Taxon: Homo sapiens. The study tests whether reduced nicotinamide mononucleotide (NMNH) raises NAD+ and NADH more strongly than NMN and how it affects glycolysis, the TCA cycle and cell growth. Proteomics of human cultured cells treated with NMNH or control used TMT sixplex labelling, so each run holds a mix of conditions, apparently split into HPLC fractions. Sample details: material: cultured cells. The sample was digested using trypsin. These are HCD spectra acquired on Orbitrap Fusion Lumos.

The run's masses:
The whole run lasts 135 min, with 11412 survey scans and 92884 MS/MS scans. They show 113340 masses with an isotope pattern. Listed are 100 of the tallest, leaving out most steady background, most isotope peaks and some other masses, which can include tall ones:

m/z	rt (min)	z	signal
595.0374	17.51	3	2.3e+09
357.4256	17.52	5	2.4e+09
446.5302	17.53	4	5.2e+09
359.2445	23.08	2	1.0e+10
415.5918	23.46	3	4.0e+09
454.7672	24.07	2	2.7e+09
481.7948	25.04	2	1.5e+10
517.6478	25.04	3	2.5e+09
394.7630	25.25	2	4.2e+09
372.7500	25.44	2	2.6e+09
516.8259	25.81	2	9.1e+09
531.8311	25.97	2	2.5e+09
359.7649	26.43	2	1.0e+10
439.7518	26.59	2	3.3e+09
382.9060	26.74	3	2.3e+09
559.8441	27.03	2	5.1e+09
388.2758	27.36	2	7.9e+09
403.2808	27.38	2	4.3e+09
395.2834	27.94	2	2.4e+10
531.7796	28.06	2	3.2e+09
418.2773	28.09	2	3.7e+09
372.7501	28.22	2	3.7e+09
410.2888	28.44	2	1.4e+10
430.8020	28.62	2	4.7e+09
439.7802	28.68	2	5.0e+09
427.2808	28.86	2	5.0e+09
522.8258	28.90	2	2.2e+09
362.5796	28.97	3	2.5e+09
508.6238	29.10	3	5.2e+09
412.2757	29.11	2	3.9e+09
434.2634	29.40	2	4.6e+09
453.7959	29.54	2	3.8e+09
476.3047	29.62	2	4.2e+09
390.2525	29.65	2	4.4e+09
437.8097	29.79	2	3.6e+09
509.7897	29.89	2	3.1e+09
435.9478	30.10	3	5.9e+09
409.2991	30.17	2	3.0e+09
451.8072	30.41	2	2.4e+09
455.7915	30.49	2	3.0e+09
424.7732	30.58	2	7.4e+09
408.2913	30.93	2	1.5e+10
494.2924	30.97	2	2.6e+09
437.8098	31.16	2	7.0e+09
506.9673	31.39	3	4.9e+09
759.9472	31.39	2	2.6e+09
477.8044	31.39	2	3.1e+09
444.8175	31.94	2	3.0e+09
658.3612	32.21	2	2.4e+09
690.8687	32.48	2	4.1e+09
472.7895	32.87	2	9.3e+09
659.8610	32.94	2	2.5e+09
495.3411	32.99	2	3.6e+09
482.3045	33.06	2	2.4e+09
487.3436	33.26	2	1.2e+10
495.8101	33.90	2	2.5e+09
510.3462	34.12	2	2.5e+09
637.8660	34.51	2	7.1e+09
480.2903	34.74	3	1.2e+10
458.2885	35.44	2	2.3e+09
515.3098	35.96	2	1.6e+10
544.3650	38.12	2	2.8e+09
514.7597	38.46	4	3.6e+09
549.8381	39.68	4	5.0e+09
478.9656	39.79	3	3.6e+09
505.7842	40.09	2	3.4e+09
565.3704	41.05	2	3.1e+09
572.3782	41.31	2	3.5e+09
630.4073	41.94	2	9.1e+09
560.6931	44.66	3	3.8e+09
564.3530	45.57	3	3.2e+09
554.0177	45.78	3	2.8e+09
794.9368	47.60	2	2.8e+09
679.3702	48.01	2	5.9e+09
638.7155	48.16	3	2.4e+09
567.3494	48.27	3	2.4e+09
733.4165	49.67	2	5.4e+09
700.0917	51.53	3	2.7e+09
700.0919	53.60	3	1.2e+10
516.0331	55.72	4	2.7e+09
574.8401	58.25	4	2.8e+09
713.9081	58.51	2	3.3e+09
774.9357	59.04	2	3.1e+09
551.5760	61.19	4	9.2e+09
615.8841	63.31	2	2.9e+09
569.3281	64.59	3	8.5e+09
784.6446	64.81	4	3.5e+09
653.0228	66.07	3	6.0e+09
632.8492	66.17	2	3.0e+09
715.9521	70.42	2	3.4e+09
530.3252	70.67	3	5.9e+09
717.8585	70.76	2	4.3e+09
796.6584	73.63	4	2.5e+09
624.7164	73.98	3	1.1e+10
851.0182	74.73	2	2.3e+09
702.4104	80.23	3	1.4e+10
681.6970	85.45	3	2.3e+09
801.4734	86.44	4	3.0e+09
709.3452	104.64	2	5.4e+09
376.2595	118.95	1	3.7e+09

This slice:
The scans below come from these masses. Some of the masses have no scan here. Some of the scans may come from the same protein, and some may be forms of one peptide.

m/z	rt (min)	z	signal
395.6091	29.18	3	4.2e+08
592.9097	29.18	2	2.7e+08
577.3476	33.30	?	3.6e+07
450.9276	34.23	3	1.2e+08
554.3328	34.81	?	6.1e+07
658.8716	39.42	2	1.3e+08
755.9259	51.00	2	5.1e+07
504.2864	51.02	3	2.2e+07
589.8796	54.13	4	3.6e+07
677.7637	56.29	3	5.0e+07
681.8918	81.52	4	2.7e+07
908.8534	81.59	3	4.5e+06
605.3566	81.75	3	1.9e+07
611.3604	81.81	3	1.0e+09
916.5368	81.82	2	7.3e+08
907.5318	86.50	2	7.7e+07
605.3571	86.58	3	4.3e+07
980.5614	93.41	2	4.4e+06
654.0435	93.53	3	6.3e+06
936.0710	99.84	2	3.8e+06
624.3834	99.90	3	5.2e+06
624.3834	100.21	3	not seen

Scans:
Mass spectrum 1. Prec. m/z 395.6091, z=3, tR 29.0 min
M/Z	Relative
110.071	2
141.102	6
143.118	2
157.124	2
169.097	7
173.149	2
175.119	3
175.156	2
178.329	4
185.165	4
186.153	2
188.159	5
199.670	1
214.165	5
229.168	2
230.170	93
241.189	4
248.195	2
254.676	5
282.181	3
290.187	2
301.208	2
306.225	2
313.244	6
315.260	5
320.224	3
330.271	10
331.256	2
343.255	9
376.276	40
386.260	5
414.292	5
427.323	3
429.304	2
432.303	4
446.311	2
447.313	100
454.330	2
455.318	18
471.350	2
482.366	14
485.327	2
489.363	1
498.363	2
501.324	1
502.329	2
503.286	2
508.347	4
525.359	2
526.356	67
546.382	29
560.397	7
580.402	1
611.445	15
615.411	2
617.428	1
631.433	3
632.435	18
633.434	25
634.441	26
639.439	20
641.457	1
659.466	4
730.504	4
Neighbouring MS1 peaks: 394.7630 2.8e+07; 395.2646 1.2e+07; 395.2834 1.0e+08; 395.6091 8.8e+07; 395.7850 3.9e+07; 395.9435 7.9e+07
Identified fragments:
376.276  y1 +K(tmt)
447.313  y2 +A
546.382  y3 +V
659.466  y4 +L
730.504  y5 +A
455.318  b2 +K(tmt)P
526.356  b3 +A
639.439  b4 +L
320.224  b4++
429.304  y2-H2O
641.457  y4-H2O
508.347  b3-H2O
254.676  b3-H2O++
330.271  a1
427.323  a2
498.363  a3
611.445  a4
141.102  int PA-CO
169.097  int PA
282.181  int PAL
230.170  whole tag
Matches:
* K(tmt)PALVAK(tmt), 85%

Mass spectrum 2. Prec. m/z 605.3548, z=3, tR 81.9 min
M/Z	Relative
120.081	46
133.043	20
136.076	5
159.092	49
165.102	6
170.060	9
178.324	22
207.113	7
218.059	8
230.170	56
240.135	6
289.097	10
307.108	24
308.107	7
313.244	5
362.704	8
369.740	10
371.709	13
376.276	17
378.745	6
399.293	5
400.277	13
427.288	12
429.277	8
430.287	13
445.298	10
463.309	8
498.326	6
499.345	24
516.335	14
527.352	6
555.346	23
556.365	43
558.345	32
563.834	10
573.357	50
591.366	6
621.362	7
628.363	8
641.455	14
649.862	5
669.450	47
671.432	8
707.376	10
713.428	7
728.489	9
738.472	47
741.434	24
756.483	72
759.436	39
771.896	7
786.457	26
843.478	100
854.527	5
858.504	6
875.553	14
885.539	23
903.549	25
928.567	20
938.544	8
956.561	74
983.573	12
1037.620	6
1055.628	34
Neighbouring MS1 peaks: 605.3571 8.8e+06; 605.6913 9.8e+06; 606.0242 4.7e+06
Identified fragments: no ion series assigned
Matches: no confident match

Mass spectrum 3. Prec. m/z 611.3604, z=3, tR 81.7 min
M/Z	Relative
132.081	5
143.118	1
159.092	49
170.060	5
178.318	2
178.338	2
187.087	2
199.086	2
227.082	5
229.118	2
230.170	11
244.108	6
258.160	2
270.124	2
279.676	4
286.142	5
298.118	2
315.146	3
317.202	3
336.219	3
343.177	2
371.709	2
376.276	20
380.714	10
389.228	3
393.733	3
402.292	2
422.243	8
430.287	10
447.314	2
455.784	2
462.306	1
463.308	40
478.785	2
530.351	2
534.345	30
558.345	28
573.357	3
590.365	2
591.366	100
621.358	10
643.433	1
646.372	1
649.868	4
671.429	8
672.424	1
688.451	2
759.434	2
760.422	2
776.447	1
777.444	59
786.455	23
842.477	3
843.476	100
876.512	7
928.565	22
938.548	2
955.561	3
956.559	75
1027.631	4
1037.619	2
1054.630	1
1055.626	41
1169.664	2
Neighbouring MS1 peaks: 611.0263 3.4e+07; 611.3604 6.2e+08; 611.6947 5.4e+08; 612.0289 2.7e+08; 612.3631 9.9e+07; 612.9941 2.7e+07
Identified fragments:
376.276  y1 +K(tmt)
463.308  y2 +S
534.345  y3 +A
591.366  y4 +G
777.444  y5 +W
389.228  y5++
876.512  y6 +V
317.202  b1 +(tmt)-S
430.287  b2 +I
558.345  b3 +Q
671.429  b4 +L
786.455  b5 +D
843.476  b6 +G
956.559  b7 +L
1055.626  b8 +V
573.357  y4-H2O
759.434  y5-H2O
760.422  y5-NH3
380.714  y5-NH3++
938.548  b7-H2O
1037.619  b8-H2O
402.292  a2
530.351  a3
643.433  a4
928.565  a7
1027.631  a8
229.118  int LD
244.108  int WG
315.146  int WGA
343.177  int VWG
159.092  immonium W
230.170  whole tag
Matches:
* (tmt)-SIQLDGLVWGASK(tmt), 99%

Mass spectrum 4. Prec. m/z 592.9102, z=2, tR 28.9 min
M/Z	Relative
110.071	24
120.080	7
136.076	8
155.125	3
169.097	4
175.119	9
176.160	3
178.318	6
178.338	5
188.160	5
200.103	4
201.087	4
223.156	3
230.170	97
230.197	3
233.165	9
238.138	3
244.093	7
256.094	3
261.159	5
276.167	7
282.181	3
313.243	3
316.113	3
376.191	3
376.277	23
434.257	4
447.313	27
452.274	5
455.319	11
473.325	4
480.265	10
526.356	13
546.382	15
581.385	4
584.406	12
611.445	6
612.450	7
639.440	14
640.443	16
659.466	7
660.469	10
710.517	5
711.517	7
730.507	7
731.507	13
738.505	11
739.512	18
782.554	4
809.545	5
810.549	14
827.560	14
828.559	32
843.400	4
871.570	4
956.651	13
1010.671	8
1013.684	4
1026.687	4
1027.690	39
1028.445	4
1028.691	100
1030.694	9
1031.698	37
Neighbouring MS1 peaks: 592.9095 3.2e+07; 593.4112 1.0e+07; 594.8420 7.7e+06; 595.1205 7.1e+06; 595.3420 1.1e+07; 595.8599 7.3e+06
Same neutral mass as scan 1, in a different charge state and at about the same time. Recurring here: scan 1's b2, b3, b4, y1, y2, y3, y4 and y5.
Identified fragments:
376.277  y1 +K(tmt)
447.313  y2 +A
546.382  y3 +V
659.466  y4 +L
730.507  y5 +A
827.560  y6 +P
455.319  b2 +K(tmt)P
526.356  b3 +A
639.440  b4 +L
738.505  b5 +V
809.545  b6 +A
611.445  a4
710.517  a5
282.181  int PAL
230.170  whole tag
Matches:
* K(tmt)PALVAK(tmt), 85%

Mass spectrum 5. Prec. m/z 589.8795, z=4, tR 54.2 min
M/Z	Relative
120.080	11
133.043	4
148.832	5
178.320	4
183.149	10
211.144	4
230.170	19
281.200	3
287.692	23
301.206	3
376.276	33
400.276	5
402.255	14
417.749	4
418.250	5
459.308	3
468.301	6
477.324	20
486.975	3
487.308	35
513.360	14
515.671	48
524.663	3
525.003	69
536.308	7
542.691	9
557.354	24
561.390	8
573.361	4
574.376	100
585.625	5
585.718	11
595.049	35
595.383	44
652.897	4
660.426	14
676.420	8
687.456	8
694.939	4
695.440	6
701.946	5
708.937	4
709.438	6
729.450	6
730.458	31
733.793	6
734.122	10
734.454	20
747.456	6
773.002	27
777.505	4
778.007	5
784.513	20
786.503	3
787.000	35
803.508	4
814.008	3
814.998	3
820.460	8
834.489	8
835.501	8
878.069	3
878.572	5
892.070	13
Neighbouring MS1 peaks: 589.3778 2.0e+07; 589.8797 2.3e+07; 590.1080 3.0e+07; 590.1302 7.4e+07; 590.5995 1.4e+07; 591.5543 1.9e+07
Identified fragments:
376.276  y1 +K(tmt)
477.324  y2 +T
574.376  y3 +P
287.692  y3++
687.456  y4 +L
784.513  y5 +P
777.505  y10++
803.508  b3 +(tmt)-TK(tmt)D
402.255  b3++
701.946  b6++ +IK(tmt)E
468.301  b6+++
730.458  b7++ +G
487.308  b7+++
787.000  b8++ +I
525.003  b8+++
557.354  b9+++ +P
892.070  b10++ +L
595.049  b10+++
585.625  p-NH3++++
183.149  int IP-CO
211.144  int IP
230.170  whole tag
595.383  b10+++ M+1
778.007  y10++ M+1
Matches:
* (tmt)-TK(tmt)DIK(tmt)EGIPLPTK(tmt), 99%

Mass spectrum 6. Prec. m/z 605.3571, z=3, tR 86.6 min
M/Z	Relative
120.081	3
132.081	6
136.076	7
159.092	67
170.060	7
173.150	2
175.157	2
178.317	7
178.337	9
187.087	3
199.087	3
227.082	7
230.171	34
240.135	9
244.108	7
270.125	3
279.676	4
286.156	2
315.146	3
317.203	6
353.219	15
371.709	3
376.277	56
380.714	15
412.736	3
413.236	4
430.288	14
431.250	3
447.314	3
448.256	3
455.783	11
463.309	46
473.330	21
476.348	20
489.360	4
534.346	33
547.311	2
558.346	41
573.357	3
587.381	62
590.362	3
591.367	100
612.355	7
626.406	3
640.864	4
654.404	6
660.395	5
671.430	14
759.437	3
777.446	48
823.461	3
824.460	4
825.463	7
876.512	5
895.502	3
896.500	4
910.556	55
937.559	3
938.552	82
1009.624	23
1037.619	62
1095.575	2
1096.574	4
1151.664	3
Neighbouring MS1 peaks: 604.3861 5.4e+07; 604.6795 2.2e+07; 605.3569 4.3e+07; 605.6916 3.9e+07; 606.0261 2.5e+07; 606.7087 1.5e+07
Against scan 3, the neutral mass is about 18.01 Da lighter. The peaks in common include scan 3's b3, b4, y1, y2, y3, y4, y5 and y6. Moved by the same mass: scan 3's b6 to 825.463, b7 to 938.552, b8 to 1037.619.
Identified fragments:
376.277  y1 +K(tmt)
463.309  y2 +S
534.346  y3 +A
591.367  y4 +G
777.446  y5 +W
876.512  y6 +V
317.203  b1 +(tmt)-S
430.288  b2 +I
558.346  b3 +Q
671.430  b4 +L
825.463  b6 +D(-h2o)G
938.552  b7 +L
1037.619  b8 +V
573.357  y4-H2O
759.437  y5-H2O
380.714  y5-NH3++
654.404  b4-NH3
910.556  a7
1009.624  a8
244.108  int WG
286.156  int VW
315.146  int WGA
159.092  immonium W
230.171  whole tag
Matches:
* (tmt)-SIQLD(-h2o)GLVWGASK(tmt), 90%

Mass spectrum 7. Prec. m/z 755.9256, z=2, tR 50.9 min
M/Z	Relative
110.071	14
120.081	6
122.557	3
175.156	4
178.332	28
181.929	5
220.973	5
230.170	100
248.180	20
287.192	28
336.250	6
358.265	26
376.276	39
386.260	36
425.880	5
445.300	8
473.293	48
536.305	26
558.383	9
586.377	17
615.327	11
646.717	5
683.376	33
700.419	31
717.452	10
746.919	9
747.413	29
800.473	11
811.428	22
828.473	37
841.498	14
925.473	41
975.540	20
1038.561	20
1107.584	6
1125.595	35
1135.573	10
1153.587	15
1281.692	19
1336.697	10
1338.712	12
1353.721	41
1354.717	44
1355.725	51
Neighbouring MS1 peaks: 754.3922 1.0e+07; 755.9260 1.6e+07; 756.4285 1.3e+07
Identified fragments:
376.276  y1 +K(tmt)
536.305  y2 +C(cam)
683.376  y3 +F
811.428  y4 +Q
925.473  y5 +N
1038.561  y6 +I
1125.595  y7 +S
287.192  b1 +(tmt)-G
386.260  b2 +V
473.293  b3 +S
586.377  b4 +I
700.419  b5 +N
828.473  b6 +Q
975.540  b7 +F
1135.573  b8 +C(cam)
1107.584  y7-H2O
358.265  a2
445.300  a3
558.383  a4
746.919  p-H2O++
747.413  p-NH3++
120.081  immonium F
230.170  whole tag
Matches:
* (tmt)-GVSINQFC(cam)K(tmt), 99%

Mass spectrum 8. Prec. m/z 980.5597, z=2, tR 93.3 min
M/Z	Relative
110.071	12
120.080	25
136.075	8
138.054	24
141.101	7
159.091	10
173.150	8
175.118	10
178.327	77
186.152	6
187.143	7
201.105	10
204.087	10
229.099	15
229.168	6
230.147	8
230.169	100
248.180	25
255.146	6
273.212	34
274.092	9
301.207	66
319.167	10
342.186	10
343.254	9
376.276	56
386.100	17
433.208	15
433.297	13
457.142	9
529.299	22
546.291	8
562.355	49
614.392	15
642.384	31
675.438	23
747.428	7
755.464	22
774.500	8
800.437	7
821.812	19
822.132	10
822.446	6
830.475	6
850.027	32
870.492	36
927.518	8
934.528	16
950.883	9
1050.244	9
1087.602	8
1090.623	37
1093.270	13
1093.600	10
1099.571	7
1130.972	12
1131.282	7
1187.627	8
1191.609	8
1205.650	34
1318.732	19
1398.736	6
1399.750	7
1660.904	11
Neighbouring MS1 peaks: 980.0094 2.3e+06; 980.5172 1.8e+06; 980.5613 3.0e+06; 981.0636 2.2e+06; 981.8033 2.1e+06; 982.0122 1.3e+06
Identified fragments:
376.276  y1 +K(tmt)
562.355  y2 +W
675.438  y3 +I
774.500  y4 +V
934.528  y5 +C(cam)
1090.623  y7 +GV
1205.650  y8 +N(deam)
1318.732  y9 +L
301.207  b1 +(tmt)-A
529.299  b3 +PM
642.384  b4 +I
755.464  b5 +L
870.492  b6 +N(deam)
927.518  b7 +G
273.212  a1
201.105  int PM-CO
229.099  int PM
342.186  int PMI
159.091  immonium W
230.169  whole tag
Matches:
* (tmt)-APMILN(deam)GVC(cam)VIWK(tmt), 99%

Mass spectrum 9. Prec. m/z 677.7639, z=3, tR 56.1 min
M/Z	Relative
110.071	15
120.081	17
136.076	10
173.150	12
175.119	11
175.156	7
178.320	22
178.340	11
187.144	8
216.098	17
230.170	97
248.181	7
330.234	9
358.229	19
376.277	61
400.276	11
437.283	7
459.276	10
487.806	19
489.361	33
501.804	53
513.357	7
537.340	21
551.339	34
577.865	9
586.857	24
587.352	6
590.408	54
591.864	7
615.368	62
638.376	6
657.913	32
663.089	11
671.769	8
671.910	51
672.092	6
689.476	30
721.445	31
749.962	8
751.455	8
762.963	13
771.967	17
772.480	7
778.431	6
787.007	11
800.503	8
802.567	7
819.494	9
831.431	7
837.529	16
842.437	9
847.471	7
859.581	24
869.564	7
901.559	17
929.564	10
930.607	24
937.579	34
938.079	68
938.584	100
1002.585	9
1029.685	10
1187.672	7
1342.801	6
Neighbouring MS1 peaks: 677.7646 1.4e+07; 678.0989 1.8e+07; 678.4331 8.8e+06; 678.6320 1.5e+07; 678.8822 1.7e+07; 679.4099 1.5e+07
Identified fragments:
376.277  y1 +K(tmt)
489.361  y2 +L
590.408  y3 +T
689.476  y4 +V
802.567  y5 +L
859.581  y6 +G
1029.685  y8 +VA
787.007  y11++ +GK(tmt)E
837.529  y12++ +T
358.229  b1 +(tmt)-Q
459.276  b2 +T
437.283  b4++ +GK(tmt)
501.804  b5++ +E
551.339  b6++ +V
586.857  b7++ +A
615.368  b8++ +G
1342.801  b9 +L
671.910  b9++
721.445  b10++ +V
771.967  b11++ +T
762.963  b11-H2O++
819.494  b12-H2O++
330.234  a1
671.769  p-H2O+++
672.092  p-NH3+++
230.170  whole tag
Matches:
* (tmt)-QTGK(tmt)EVAGLVTLK(tmt), 99%

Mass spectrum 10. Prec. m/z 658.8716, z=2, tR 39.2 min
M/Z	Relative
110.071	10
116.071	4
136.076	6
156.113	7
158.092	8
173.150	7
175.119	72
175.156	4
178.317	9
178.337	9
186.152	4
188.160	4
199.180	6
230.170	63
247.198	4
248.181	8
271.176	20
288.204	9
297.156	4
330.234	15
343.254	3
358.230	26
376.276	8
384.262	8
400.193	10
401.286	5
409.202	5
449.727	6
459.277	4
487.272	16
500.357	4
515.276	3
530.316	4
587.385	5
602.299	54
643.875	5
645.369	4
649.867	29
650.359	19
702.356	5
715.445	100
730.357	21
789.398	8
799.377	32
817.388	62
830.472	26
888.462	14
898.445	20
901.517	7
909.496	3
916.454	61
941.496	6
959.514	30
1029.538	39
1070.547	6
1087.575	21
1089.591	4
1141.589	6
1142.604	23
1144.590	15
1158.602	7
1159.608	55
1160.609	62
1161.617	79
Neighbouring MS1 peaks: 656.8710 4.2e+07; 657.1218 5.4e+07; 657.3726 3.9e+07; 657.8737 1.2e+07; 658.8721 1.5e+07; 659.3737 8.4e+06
Identified fragments:
175.119  y1 +R
288.204  y2 +L
401.286  y3 +I
500.357  y4 +V
587.385  y5 +S
715.445  y7 +GA
830.472  y8 +N(deam)
959.514  y9 +E
358.230  b1 +(tmt)-Q
487.272  b2 +E
602.299  b3 +N(deam)
730.357  b5 +GA
817.388  b6 +S
916.454  b7 +V
1029.538  b8 +I
158.092  y1-NH3
271.176  y2-NH3
384.262  y3-NH3
941.496  y9-H2O
799.377  b6-H2O
898.445  b7-H2O
330.234  a1
459.277  a2
789.398  a6
888.462  a7
649.867  p-H2O++
650.359  p-NH3++
230.170  whole tag
Matches:
* (tmt)-QEN(deam)GASVILR, 99%

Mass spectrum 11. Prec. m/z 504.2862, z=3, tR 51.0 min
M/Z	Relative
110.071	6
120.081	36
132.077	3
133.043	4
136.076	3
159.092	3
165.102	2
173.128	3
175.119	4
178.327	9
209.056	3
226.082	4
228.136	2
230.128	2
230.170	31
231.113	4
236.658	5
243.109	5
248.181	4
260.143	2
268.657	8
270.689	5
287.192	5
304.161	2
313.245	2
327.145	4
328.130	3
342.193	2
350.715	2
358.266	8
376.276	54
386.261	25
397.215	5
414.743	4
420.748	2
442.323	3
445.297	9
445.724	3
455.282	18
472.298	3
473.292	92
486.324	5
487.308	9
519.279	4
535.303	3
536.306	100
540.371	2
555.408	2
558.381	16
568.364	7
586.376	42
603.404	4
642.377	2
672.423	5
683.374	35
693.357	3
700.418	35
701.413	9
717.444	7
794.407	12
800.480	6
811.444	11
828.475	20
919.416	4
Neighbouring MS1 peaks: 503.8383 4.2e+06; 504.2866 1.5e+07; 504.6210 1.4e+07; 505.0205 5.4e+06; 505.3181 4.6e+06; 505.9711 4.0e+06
The same neutral mass as scan 7, at another charge and at about the same time. The peaks in common include scan 7's b2, b3, b4, b5, b6, y1, y2 and y3.
Identified fragments:
376.276  y1 +K(tmt)
536.306  y2 +C(cam)
268.657  y2++
683.374  y3 +F
342.193  y3++
287.192  b1 +(tmt)-G
386.261  b2 +V
473.292  b3 +S
586.376  b4 +I
700.418  b5 +N
828.475  b6 +Q
519.279  y2-NH3
260.143  y2-NH3++
794.407  y4-NH3
455.282  b3-H2O
568.364  b4-H2O
358.266  a2
445.297  a3
558.381  a4
672.423  a5
800.480  a6
228.136  int IN
243.109  int NQ
120.081  immonium F
133.043  immonium C(cam)
230.170  whole tag
Matches:
* (tmt)-GVSINQFC(cam)K(tmt), 99%

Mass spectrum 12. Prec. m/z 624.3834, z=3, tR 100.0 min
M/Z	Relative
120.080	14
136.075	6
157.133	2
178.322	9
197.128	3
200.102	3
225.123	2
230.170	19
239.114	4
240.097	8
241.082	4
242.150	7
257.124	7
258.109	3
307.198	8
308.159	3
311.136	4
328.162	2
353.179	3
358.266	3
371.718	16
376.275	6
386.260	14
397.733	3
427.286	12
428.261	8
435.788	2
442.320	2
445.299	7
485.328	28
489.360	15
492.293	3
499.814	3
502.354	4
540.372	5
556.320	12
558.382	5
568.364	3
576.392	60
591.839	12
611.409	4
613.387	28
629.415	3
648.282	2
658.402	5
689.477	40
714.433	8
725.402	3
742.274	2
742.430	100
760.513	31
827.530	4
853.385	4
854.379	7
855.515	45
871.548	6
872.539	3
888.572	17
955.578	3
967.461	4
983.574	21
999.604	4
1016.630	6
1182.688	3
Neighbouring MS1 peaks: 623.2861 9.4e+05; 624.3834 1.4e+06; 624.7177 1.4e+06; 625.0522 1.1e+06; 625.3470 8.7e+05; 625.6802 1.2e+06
Identified fragments:
489.360  y2 +K(tmt)L
576.392  y3 +S
689.477  y4 +I
760.513  y5 +A
888.572  y6 +Q
1016.630  y7 +Q
386.260  b2 +(tmt)-GV
485.328  b3 +V
613.387  b4 +Q
742.430  b5 +E
855.515  b6 +L
983.574  b7 +Q
558.382  y3-H2O
871.548  y6-NH3
435.788  y6-H2O++
999.604  y7-NH3
499.814  y7-H2O++
725.402  b5-NH3
358.266  a2
714.433  a5
955.578  a7
200.102  int QA
240.097  int QE-H2O
242.150  int LQ
257.124  int QQ
258.109  int QE
328.162  int QQA
427.286  int SK(tmt)-H2O
445.299  int SK(tmt)
629.415  int AISK(tmt)
230.170  whole tag
Matches:
* (tmt)-GVVQELQQAISK(tmt)L, 99%

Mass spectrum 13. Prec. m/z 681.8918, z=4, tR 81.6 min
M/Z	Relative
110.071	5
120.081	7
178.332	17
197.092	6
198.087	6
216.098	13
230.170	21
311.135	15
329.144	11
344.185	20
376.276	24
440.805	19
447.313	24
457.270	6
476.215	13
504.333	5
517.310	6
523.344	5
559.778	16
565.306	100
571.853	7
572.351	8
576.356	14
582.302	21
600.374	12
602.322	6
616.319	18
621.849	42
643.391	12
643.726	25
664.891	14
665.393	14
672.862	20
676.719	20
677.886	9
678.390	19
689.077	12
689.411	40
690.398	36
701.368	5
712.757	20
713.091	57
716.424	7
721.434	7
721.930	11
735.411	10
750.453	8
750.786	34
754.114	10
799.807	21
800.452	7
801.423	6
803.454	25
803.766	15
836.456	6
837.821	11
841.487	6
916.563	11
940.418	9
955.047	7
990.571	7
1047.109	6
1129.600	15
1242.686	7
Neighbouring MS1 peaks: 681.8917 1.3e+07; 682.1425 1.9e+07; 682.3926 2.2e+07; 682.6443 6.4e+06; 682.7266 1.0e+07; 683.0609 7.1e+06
Identified fragments:
376.276  y1 +K(tmt)
523.344  y2 +F
440.805  y3++ +K(tmt)
571.853  y5++ +FD
664.891  y6++ +W
721.434  y7++ +I
600.374  y8+++ +K(tmt)
643.391  y9+++ +E
689.077  y10+++ +H
712.757  y11+++ +A
750.453  y12+++ +L
329.144  b3 +(ac)-ATN
476.215  b4 +F
197.092  b2-H2O
311.135  b3-H2O
110.071  immonium H
120.081  immonium F
230.170  whole tag
572.351  y5++ M+1
643.726  y9+++ M+1
665.393  y6++ M+1
721.930  y7++ M+1
Matches:
* (ac)-ATNFLAHEK(tmt)IWFDK(tmt)FK(tmt), 99%

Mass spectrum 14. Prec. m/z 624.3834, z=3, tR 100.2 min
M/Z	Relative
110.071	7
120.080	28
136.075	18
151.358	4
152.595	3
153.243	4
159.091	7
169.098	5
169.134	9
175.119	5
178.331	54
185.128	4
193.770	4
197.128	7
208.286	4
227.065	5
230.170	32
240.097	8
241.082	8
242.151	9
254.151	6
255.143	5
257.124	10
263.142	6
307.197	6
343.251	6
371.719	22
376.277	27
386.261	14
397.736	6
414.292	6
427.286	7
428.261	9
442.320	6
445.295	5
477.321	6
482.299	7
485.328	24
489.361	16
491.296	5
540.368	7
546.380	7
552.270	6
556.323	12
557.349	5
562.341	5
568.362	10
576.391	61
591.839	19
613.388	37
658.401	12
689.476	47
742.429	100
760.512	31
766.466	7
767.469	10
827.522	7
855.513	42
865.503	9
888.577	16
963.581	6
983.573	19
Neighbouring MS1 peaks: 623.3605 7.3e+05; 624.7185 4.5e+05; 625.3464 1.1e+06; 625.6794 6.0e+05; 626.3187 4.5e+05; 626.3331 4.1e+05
Same precursor as scan 12 and at about the same time. Shared peaks include that scan's b5, b6, b7, y2, y3, y4, y5 and y6.
Identified fragments:
489.361  y2 +K(tmt)L
576.391  y3 +S
689.476  y4 +I
760.512  y5 +A
888.577  y6 +Q
386.261  b2 +(tmt)-GV
485.328  b3 +V
613.388  b4 +Q
742.429  b5 +E
855.513  b6 +L
983.573  b7 +Q
827.522  a6
185.128  int AI
242.151  int LQ
257.124  int QQ
427.286  int SK(tmt)-H2O
445.295  int SK(tmt)
230.170  whole tag
Matches:
* (tmt)-GVVQELQQAISK(tmt)L, 99%

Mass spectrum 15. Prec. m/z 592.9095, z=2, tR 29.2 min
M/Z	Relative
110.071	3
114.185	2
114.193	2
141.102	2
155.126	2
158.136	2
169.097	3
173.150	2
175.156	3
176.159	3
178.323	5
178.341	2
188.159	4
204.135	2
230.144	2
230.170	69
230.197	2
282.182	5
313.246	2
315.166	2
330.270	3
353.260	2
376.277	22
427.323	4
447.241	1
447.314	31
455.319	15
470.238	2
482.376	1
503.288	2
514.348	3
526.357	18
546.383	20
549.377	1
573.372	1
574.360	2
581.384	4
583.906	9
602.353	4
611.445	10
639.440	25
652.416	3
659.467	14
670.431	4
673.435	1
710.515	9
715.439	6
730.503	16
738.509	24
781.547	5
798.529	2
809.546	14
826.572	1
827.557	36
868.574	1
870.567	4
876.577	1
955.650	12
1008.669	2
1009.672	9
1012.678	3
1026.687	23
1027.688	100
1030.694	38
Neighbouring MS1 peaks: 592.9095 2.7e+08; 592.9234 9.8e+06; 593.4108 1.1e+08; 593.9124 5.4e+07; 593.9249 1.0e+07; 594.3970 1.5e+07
Same neutral mass as scan 1, at another charge and at about the same time. Shared peaks include that scan's b2, b3, b4, y1, y2, y3, y4 and y5.
Identified fragments:
376.277  y1 +K(tmt)
447.314  y2 +A
546.383  y3 +V
659.467  y4 +L
730.503  y5 +A
827.557  y6 +P
455.319  b2 +K(tmt)P
526.357  b3 +A
639.440  b4 +L
738.509  b5 +V
809.546  b6 +A
330.270  a1
427.323  a2
611.445  a4
710.515  a5
781.547  a6
583.906  p-H2O++
282.182  int PAL
230.170  whole tag
Matches:
* K(tmt)PALVAK(tmt), 85%

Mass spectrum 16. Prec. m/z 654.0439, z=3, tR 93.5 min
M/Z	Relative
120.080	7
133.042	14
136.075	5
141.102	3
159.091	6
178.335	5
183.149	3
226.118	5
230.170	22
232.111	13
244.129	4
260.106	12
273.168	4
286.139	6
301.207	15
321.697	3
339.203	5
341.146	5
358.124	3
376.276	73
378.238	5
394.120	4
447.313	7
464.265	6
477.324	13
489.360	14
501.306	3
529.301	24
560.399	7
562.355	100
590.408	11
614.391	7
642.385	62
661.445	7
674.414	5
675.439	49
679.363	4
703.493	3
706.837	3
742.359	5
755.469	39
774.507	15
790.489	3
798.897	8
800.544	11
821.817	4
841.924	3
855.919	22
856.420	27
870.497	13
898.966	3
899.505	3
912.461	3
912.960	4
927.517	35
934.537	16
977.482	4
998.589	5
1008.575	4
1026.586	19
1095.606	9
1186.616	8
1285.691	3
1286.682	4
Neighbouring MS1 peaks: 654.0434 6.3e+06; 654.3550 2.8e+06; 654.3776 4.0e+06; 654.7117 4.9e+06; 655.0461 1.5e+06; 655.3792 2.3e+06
Same neutral mass as scan 8, in a different charge state and at about the same time. Shared peaks include scan 8's b5, b6, b7, y1, y2, y3, y4 and y5.
Identified fragments:
376.276  y1 +K(tmt)
562.355  y2 +W
675.439  y3 +I
774.507  y4 +V
934.537  y5 +C(cam)
301.207  b1 +(tmt)-A
529.301  b3 +PM
642.385  b4 +I
755.469  b5 +L
870.497  b6 +N(deam)
927.517  b7 +G
1026.586  b8 +V
1186.616  b9 +C(cam)
1285.691  b10 +V
273.168  y2-NH3++
1008.575  b8-H2O
501.306  a3
614.391  a4
998.589  a8
232.111  int VC(cam)-CO
260.106  int VC(cam)
286.139  int LN(deam)G
133.042  immonium C(cam)
159.091  immonium W
230.170  whole tag
Matches:
* (tmt)-APMILN(deam)GVC(cam)VIWK(tmt), 99%

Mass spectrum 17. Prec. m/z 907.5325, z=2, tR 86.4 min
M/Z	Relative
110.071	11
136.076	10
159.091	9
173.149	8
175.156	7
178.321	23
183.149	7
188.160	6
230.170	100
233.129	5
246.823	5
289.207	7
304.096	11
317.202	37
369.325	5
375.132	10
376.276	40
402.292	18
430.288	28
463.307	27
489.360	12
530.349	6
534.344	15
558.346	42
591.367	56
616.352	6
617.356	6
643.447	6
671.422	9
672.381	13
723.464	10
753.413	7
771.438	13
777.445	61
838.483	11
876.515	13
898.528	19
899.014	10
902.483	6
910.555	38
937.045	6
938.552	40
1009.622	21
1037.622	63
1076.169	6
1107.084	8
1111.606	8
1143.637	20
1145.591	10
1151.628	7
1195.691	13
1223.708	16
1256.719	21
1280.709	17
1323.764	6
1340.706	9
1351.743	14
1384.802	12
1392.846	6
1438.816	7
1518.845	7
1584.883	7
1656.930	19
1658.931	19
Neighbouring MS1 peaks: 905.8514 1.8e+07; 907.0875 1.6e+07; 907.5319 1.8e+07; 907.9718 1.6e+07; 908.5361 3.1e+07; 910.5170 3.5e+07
Same neutral mass as scan 6, in a different charge state and at about the same time. The peaks in common include that scan's b7, b8, y1, y2, y3, y4, y5 and y6.
Identified fragments:
376.276  y1 +K(tmt)
463.307  y2 +S
534.344  y3 +A
591.367  y4 +G
777.445  y5 +W
876.515  y6 +V
1143.637  y9 +D(-h2o)GL
1256.719  y10 +L
317.202  b1 +(tmt)-S
430.288  b2 +I
558.346  b3 +Q
671.422  b4 +L
938.552  b7 +D(-h2o)GL
1037.622  b8 +V
1223.708  b9 +W
289.207  a1
402.292  a2
530.349  a3
910.555  a7
1009.622  a8
898.528  p-H2O++
899.014  p-NH3++
159.091  immonium W
230.170  whole tag
Matches:
* (tmt)-SIQLD(-h2o)GLVWGASK(tmt), 85%

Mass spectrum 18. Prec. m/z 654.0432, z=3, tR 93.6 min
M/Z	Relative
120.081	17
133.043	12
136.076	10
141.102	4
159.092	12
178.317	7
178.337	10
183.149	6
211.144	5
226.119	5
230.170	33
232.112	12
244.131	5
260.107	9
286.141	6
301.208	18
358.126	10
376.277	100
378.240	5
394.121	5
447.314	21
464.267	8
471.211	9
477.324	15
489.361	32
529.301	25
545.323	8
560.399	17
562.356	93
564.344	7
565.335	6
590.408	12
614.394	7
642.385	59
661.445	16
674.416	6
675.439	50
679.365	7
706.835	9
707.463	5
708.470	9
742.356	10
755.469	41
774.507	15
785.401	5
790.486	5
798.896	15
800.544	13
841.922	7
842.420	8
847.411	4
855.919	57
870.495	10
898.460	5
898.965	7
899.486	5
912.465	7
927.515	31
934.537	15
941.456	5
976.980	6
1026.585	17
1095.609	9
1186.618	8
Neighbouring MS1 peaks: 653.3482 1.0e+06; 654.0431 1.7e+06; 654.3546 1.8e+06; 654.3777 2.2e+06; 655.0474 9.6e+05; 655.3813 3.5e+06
Same precursor as scan 16 and at about the same time. Shared peaks include scan 16's b7, b8, b9, y1, y2, y3, y4 and y5.
Identified fragments:
376.277  y1 +K(tmt)
562.356  y2 +W
675.439  y3 +I
774.507  y4 +V
934.537  y5 +C(cam)
301.208  b1 +(tmt)-A
529.301  b3 +PM
642.385  b4 +I
755.469  b5 +L
870.495  b6 +N(deam)
927.515  b7 +G
1026.585  b8 +V
1186.618  b9 +C(cam)
545.323  y2-NH3
614.394  a4
232.112  int VC(cam)-CO
260.107  int VC(cam)
286.141  int LN(deam)G
133.043  immonium C(cam)
159.092  immonium W
230.170  whole tag
Matches:
* (tmt)-APMILN(deam)GVC(cam)VIWK(tmt), 99%

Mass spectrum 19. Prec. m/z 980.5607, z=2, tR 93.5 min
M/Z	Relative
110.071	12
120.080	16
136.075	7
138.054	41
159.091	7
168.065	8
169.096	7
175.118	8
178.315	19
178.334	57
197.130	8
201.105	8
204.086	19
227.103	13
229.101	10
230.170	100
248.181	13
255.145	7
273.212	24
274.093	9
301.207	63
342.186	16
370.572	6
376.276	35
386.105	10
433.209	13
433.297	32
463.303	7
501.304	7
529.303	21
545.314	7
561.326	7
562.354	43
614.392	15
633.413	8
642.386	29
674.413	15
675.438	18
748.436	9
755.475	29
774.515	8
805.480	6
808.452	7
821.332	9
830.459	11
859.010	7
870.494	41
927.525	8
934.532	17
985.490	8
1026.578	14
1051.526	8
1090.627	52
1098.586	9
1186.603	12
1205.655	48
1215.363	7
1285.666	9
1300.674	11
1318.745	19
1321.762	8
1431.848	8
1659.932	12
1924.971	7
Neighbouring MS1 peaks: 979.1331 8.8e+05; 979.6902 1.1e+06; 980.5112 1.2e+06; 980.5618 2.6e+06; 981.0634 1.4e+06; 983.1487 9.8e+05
The same neutral mass as scan 18, in a different charge state and at about the same time. The peaks in common include scan 18's b7, b8, b9, y1, y2, y3, y4 and y5.
Identified fragments:
376.276  y1 +K(tmt)
562.354  y2 +W
675.438  y3 +I
774.515  y4 +V
934.532  y5 +C(cam)
1090.627  y7 +GV
1205.655  y8 +N(deam)
1318.745  y9 +L
1431.848  y10 +I
1659.932  y12 +PM
830.459  y12++
301.207  b1 +(tmt)-A
529.303  b3 +PM
642.386  b4 +I
755.475  b5 +L
870.494  b6 +N(deam)
927.525  b7 +G
1026.578  b8 +V
1186.603  b9 +C(cam)
1285.666  b10 +V
273.212  a1
501.304  a3
614.392  a4
201.105  int PM-CO
229.101  int PM
342.186  int PMI
159.091  immonium W
230.170  whole tag
Matches:
* (tmt)-APMILN(deam)GVC(cam)VIWK(tmt), 99%

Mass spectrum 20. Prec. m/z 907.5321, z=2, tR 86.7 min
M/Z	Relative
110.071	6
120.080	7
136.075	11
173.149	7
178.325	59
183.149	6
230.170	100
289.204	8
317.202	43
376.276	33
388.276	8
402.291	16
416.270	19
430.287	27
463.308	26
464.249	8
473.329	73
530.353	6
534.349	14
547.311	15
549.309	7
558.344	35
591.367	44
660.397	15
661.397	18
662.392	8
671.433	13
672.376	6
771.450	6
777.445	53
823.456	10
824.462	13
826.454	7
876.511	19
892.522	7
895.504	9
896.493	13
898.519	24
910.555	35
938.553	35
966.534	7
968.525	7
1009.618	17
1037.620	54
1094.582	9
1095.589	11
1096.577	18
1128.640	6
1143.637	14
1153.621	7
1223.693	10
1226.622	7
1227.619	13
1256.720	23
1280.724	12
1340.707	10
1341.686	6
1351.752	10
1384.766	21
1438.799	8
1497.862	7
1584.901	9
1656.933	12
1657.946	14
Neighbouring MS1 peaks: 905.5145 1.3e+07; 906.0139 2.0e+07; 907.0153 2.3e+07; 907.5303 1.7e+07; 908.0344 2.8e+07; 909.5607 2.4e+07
The same neutral mass as scan 6, in a different charge state and at about the same time. The peaks in common include that scan's b7, b8, y1, y2, y3, y4, y5 and y6.
Identified fragments:
376.276  y1 +K(tmt)
463.308  y2 +S
534.349  y3 +A
591.367  y4 +G
777.445  y5 +W
876.511  y6 +V
1143.637  y9 +D(-h2o)GL
1256.720  y10 +L
1384.766  y11 +Q
1497.862  y12 +I
317.202  b1 +(tmt)-S
430.287  b2 +I
558.344  b3 +Q
671.433  b4 +L
938.553  b7 +D(-h2o)GL
1037.620  b8 +V
1223.693  b9 +W
1280.724  b10 +G
1351.752  b11 +A
1438.799  b12 +S
289.204  a1
402.291  a2
530.353  a3
910.555  a7
1009.618  a8
898.519  p-H2O++
230.170  whole tag
Matches:
* (tmt)-SIQLD(-h2o)GLVWGASK(tmt), 85%

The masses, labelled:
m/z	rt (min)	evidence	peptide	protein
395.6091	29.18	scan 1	K(tmt)PALVAK(tmt)	EEF1D (or a close relative)
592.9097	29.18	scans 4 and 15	K(tmt)PALVAK(tmt)	EEF1D (or a close relative)
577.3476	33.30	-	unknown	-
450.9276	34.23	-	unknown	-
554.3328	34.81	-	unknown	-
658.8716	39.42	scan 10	(tmt)-QEN(deam)GASVILR	EEF1D
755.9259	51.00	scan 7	(tmt)-GVSINQFC(cam)K(tmt)	MRPL11
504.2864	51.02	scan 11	(tmt)-GVSINQFC(cam)K(tmt)	MRPL11
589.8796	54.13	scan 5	(tmt)-TK(tmt)DIK(tmt)EGIPLPTK(tmt)	MRPL11
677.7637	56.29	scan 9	(tmt)-QTGK(tmt)EVAGLVTLK(tmt)	MRPL11
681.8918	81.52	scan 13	(ac)-ATNFLAHEK(tmt)IWFDK(tmt)FK(tmt)	EEF1D
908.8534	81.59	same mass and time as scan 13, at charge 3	(ac)-ATNFLAHEK(tmt)IWFDK(tmt)FK(tmt)	EEF1D
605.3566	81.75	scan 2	unknown	-
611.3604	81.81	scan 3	(tmt)-SIQLDGLVWGASK(tmt)	EEF1D
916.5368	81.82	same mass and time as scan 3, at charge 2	(tmt)-SIQLDGLVWGASK(tmt)	EEF1D
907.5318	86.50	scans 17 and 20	(tmt)-SIQLD(-h2o)GLVWGASK(tmt)	EEF1D
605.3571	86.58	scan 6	(tmt)-SIQLD(-h2o)GLVWGASK(tmt)	EEF1D
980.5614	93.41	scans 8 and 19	(tmt)-APMILN(deam)GVC(cam)VIWK(tmt)	CBFB
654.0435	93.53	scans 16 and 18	(tmt)-APMILN(deam)GVC(cam)VIWK(tmt)	CBFB
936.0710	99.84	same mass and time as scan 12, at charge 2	(tmt)-GVVQELQQAISK(tmt)L	EEF1D
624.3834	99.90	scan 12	(tmt)-GVVQELQQAISK(tmt)L	EEF1D
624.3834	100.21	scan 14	(tmt)-GVVQELQQAISK(tmt)L	EEF1D

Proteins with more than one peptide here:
- Scans 1, 3, 4, 6, 10, 12, 13, 14, 15, 17 and 20: 5 peptides of Elongation factor 1-delta (EEF1D, P29692). These scans cover residues 2-17, 39-48, 96-108, 189-195 and 220-232 of its 281 residues. 1 of the peptides could also come from a close relative.
- Scans 5, 7, 9 and 11: 3 peptides of Large ribosomal subunit protein uL11m (MRPL11, Q9Y3B7). These scans cover residues 43-51, 57-69 and 103-115 of its 192 residues.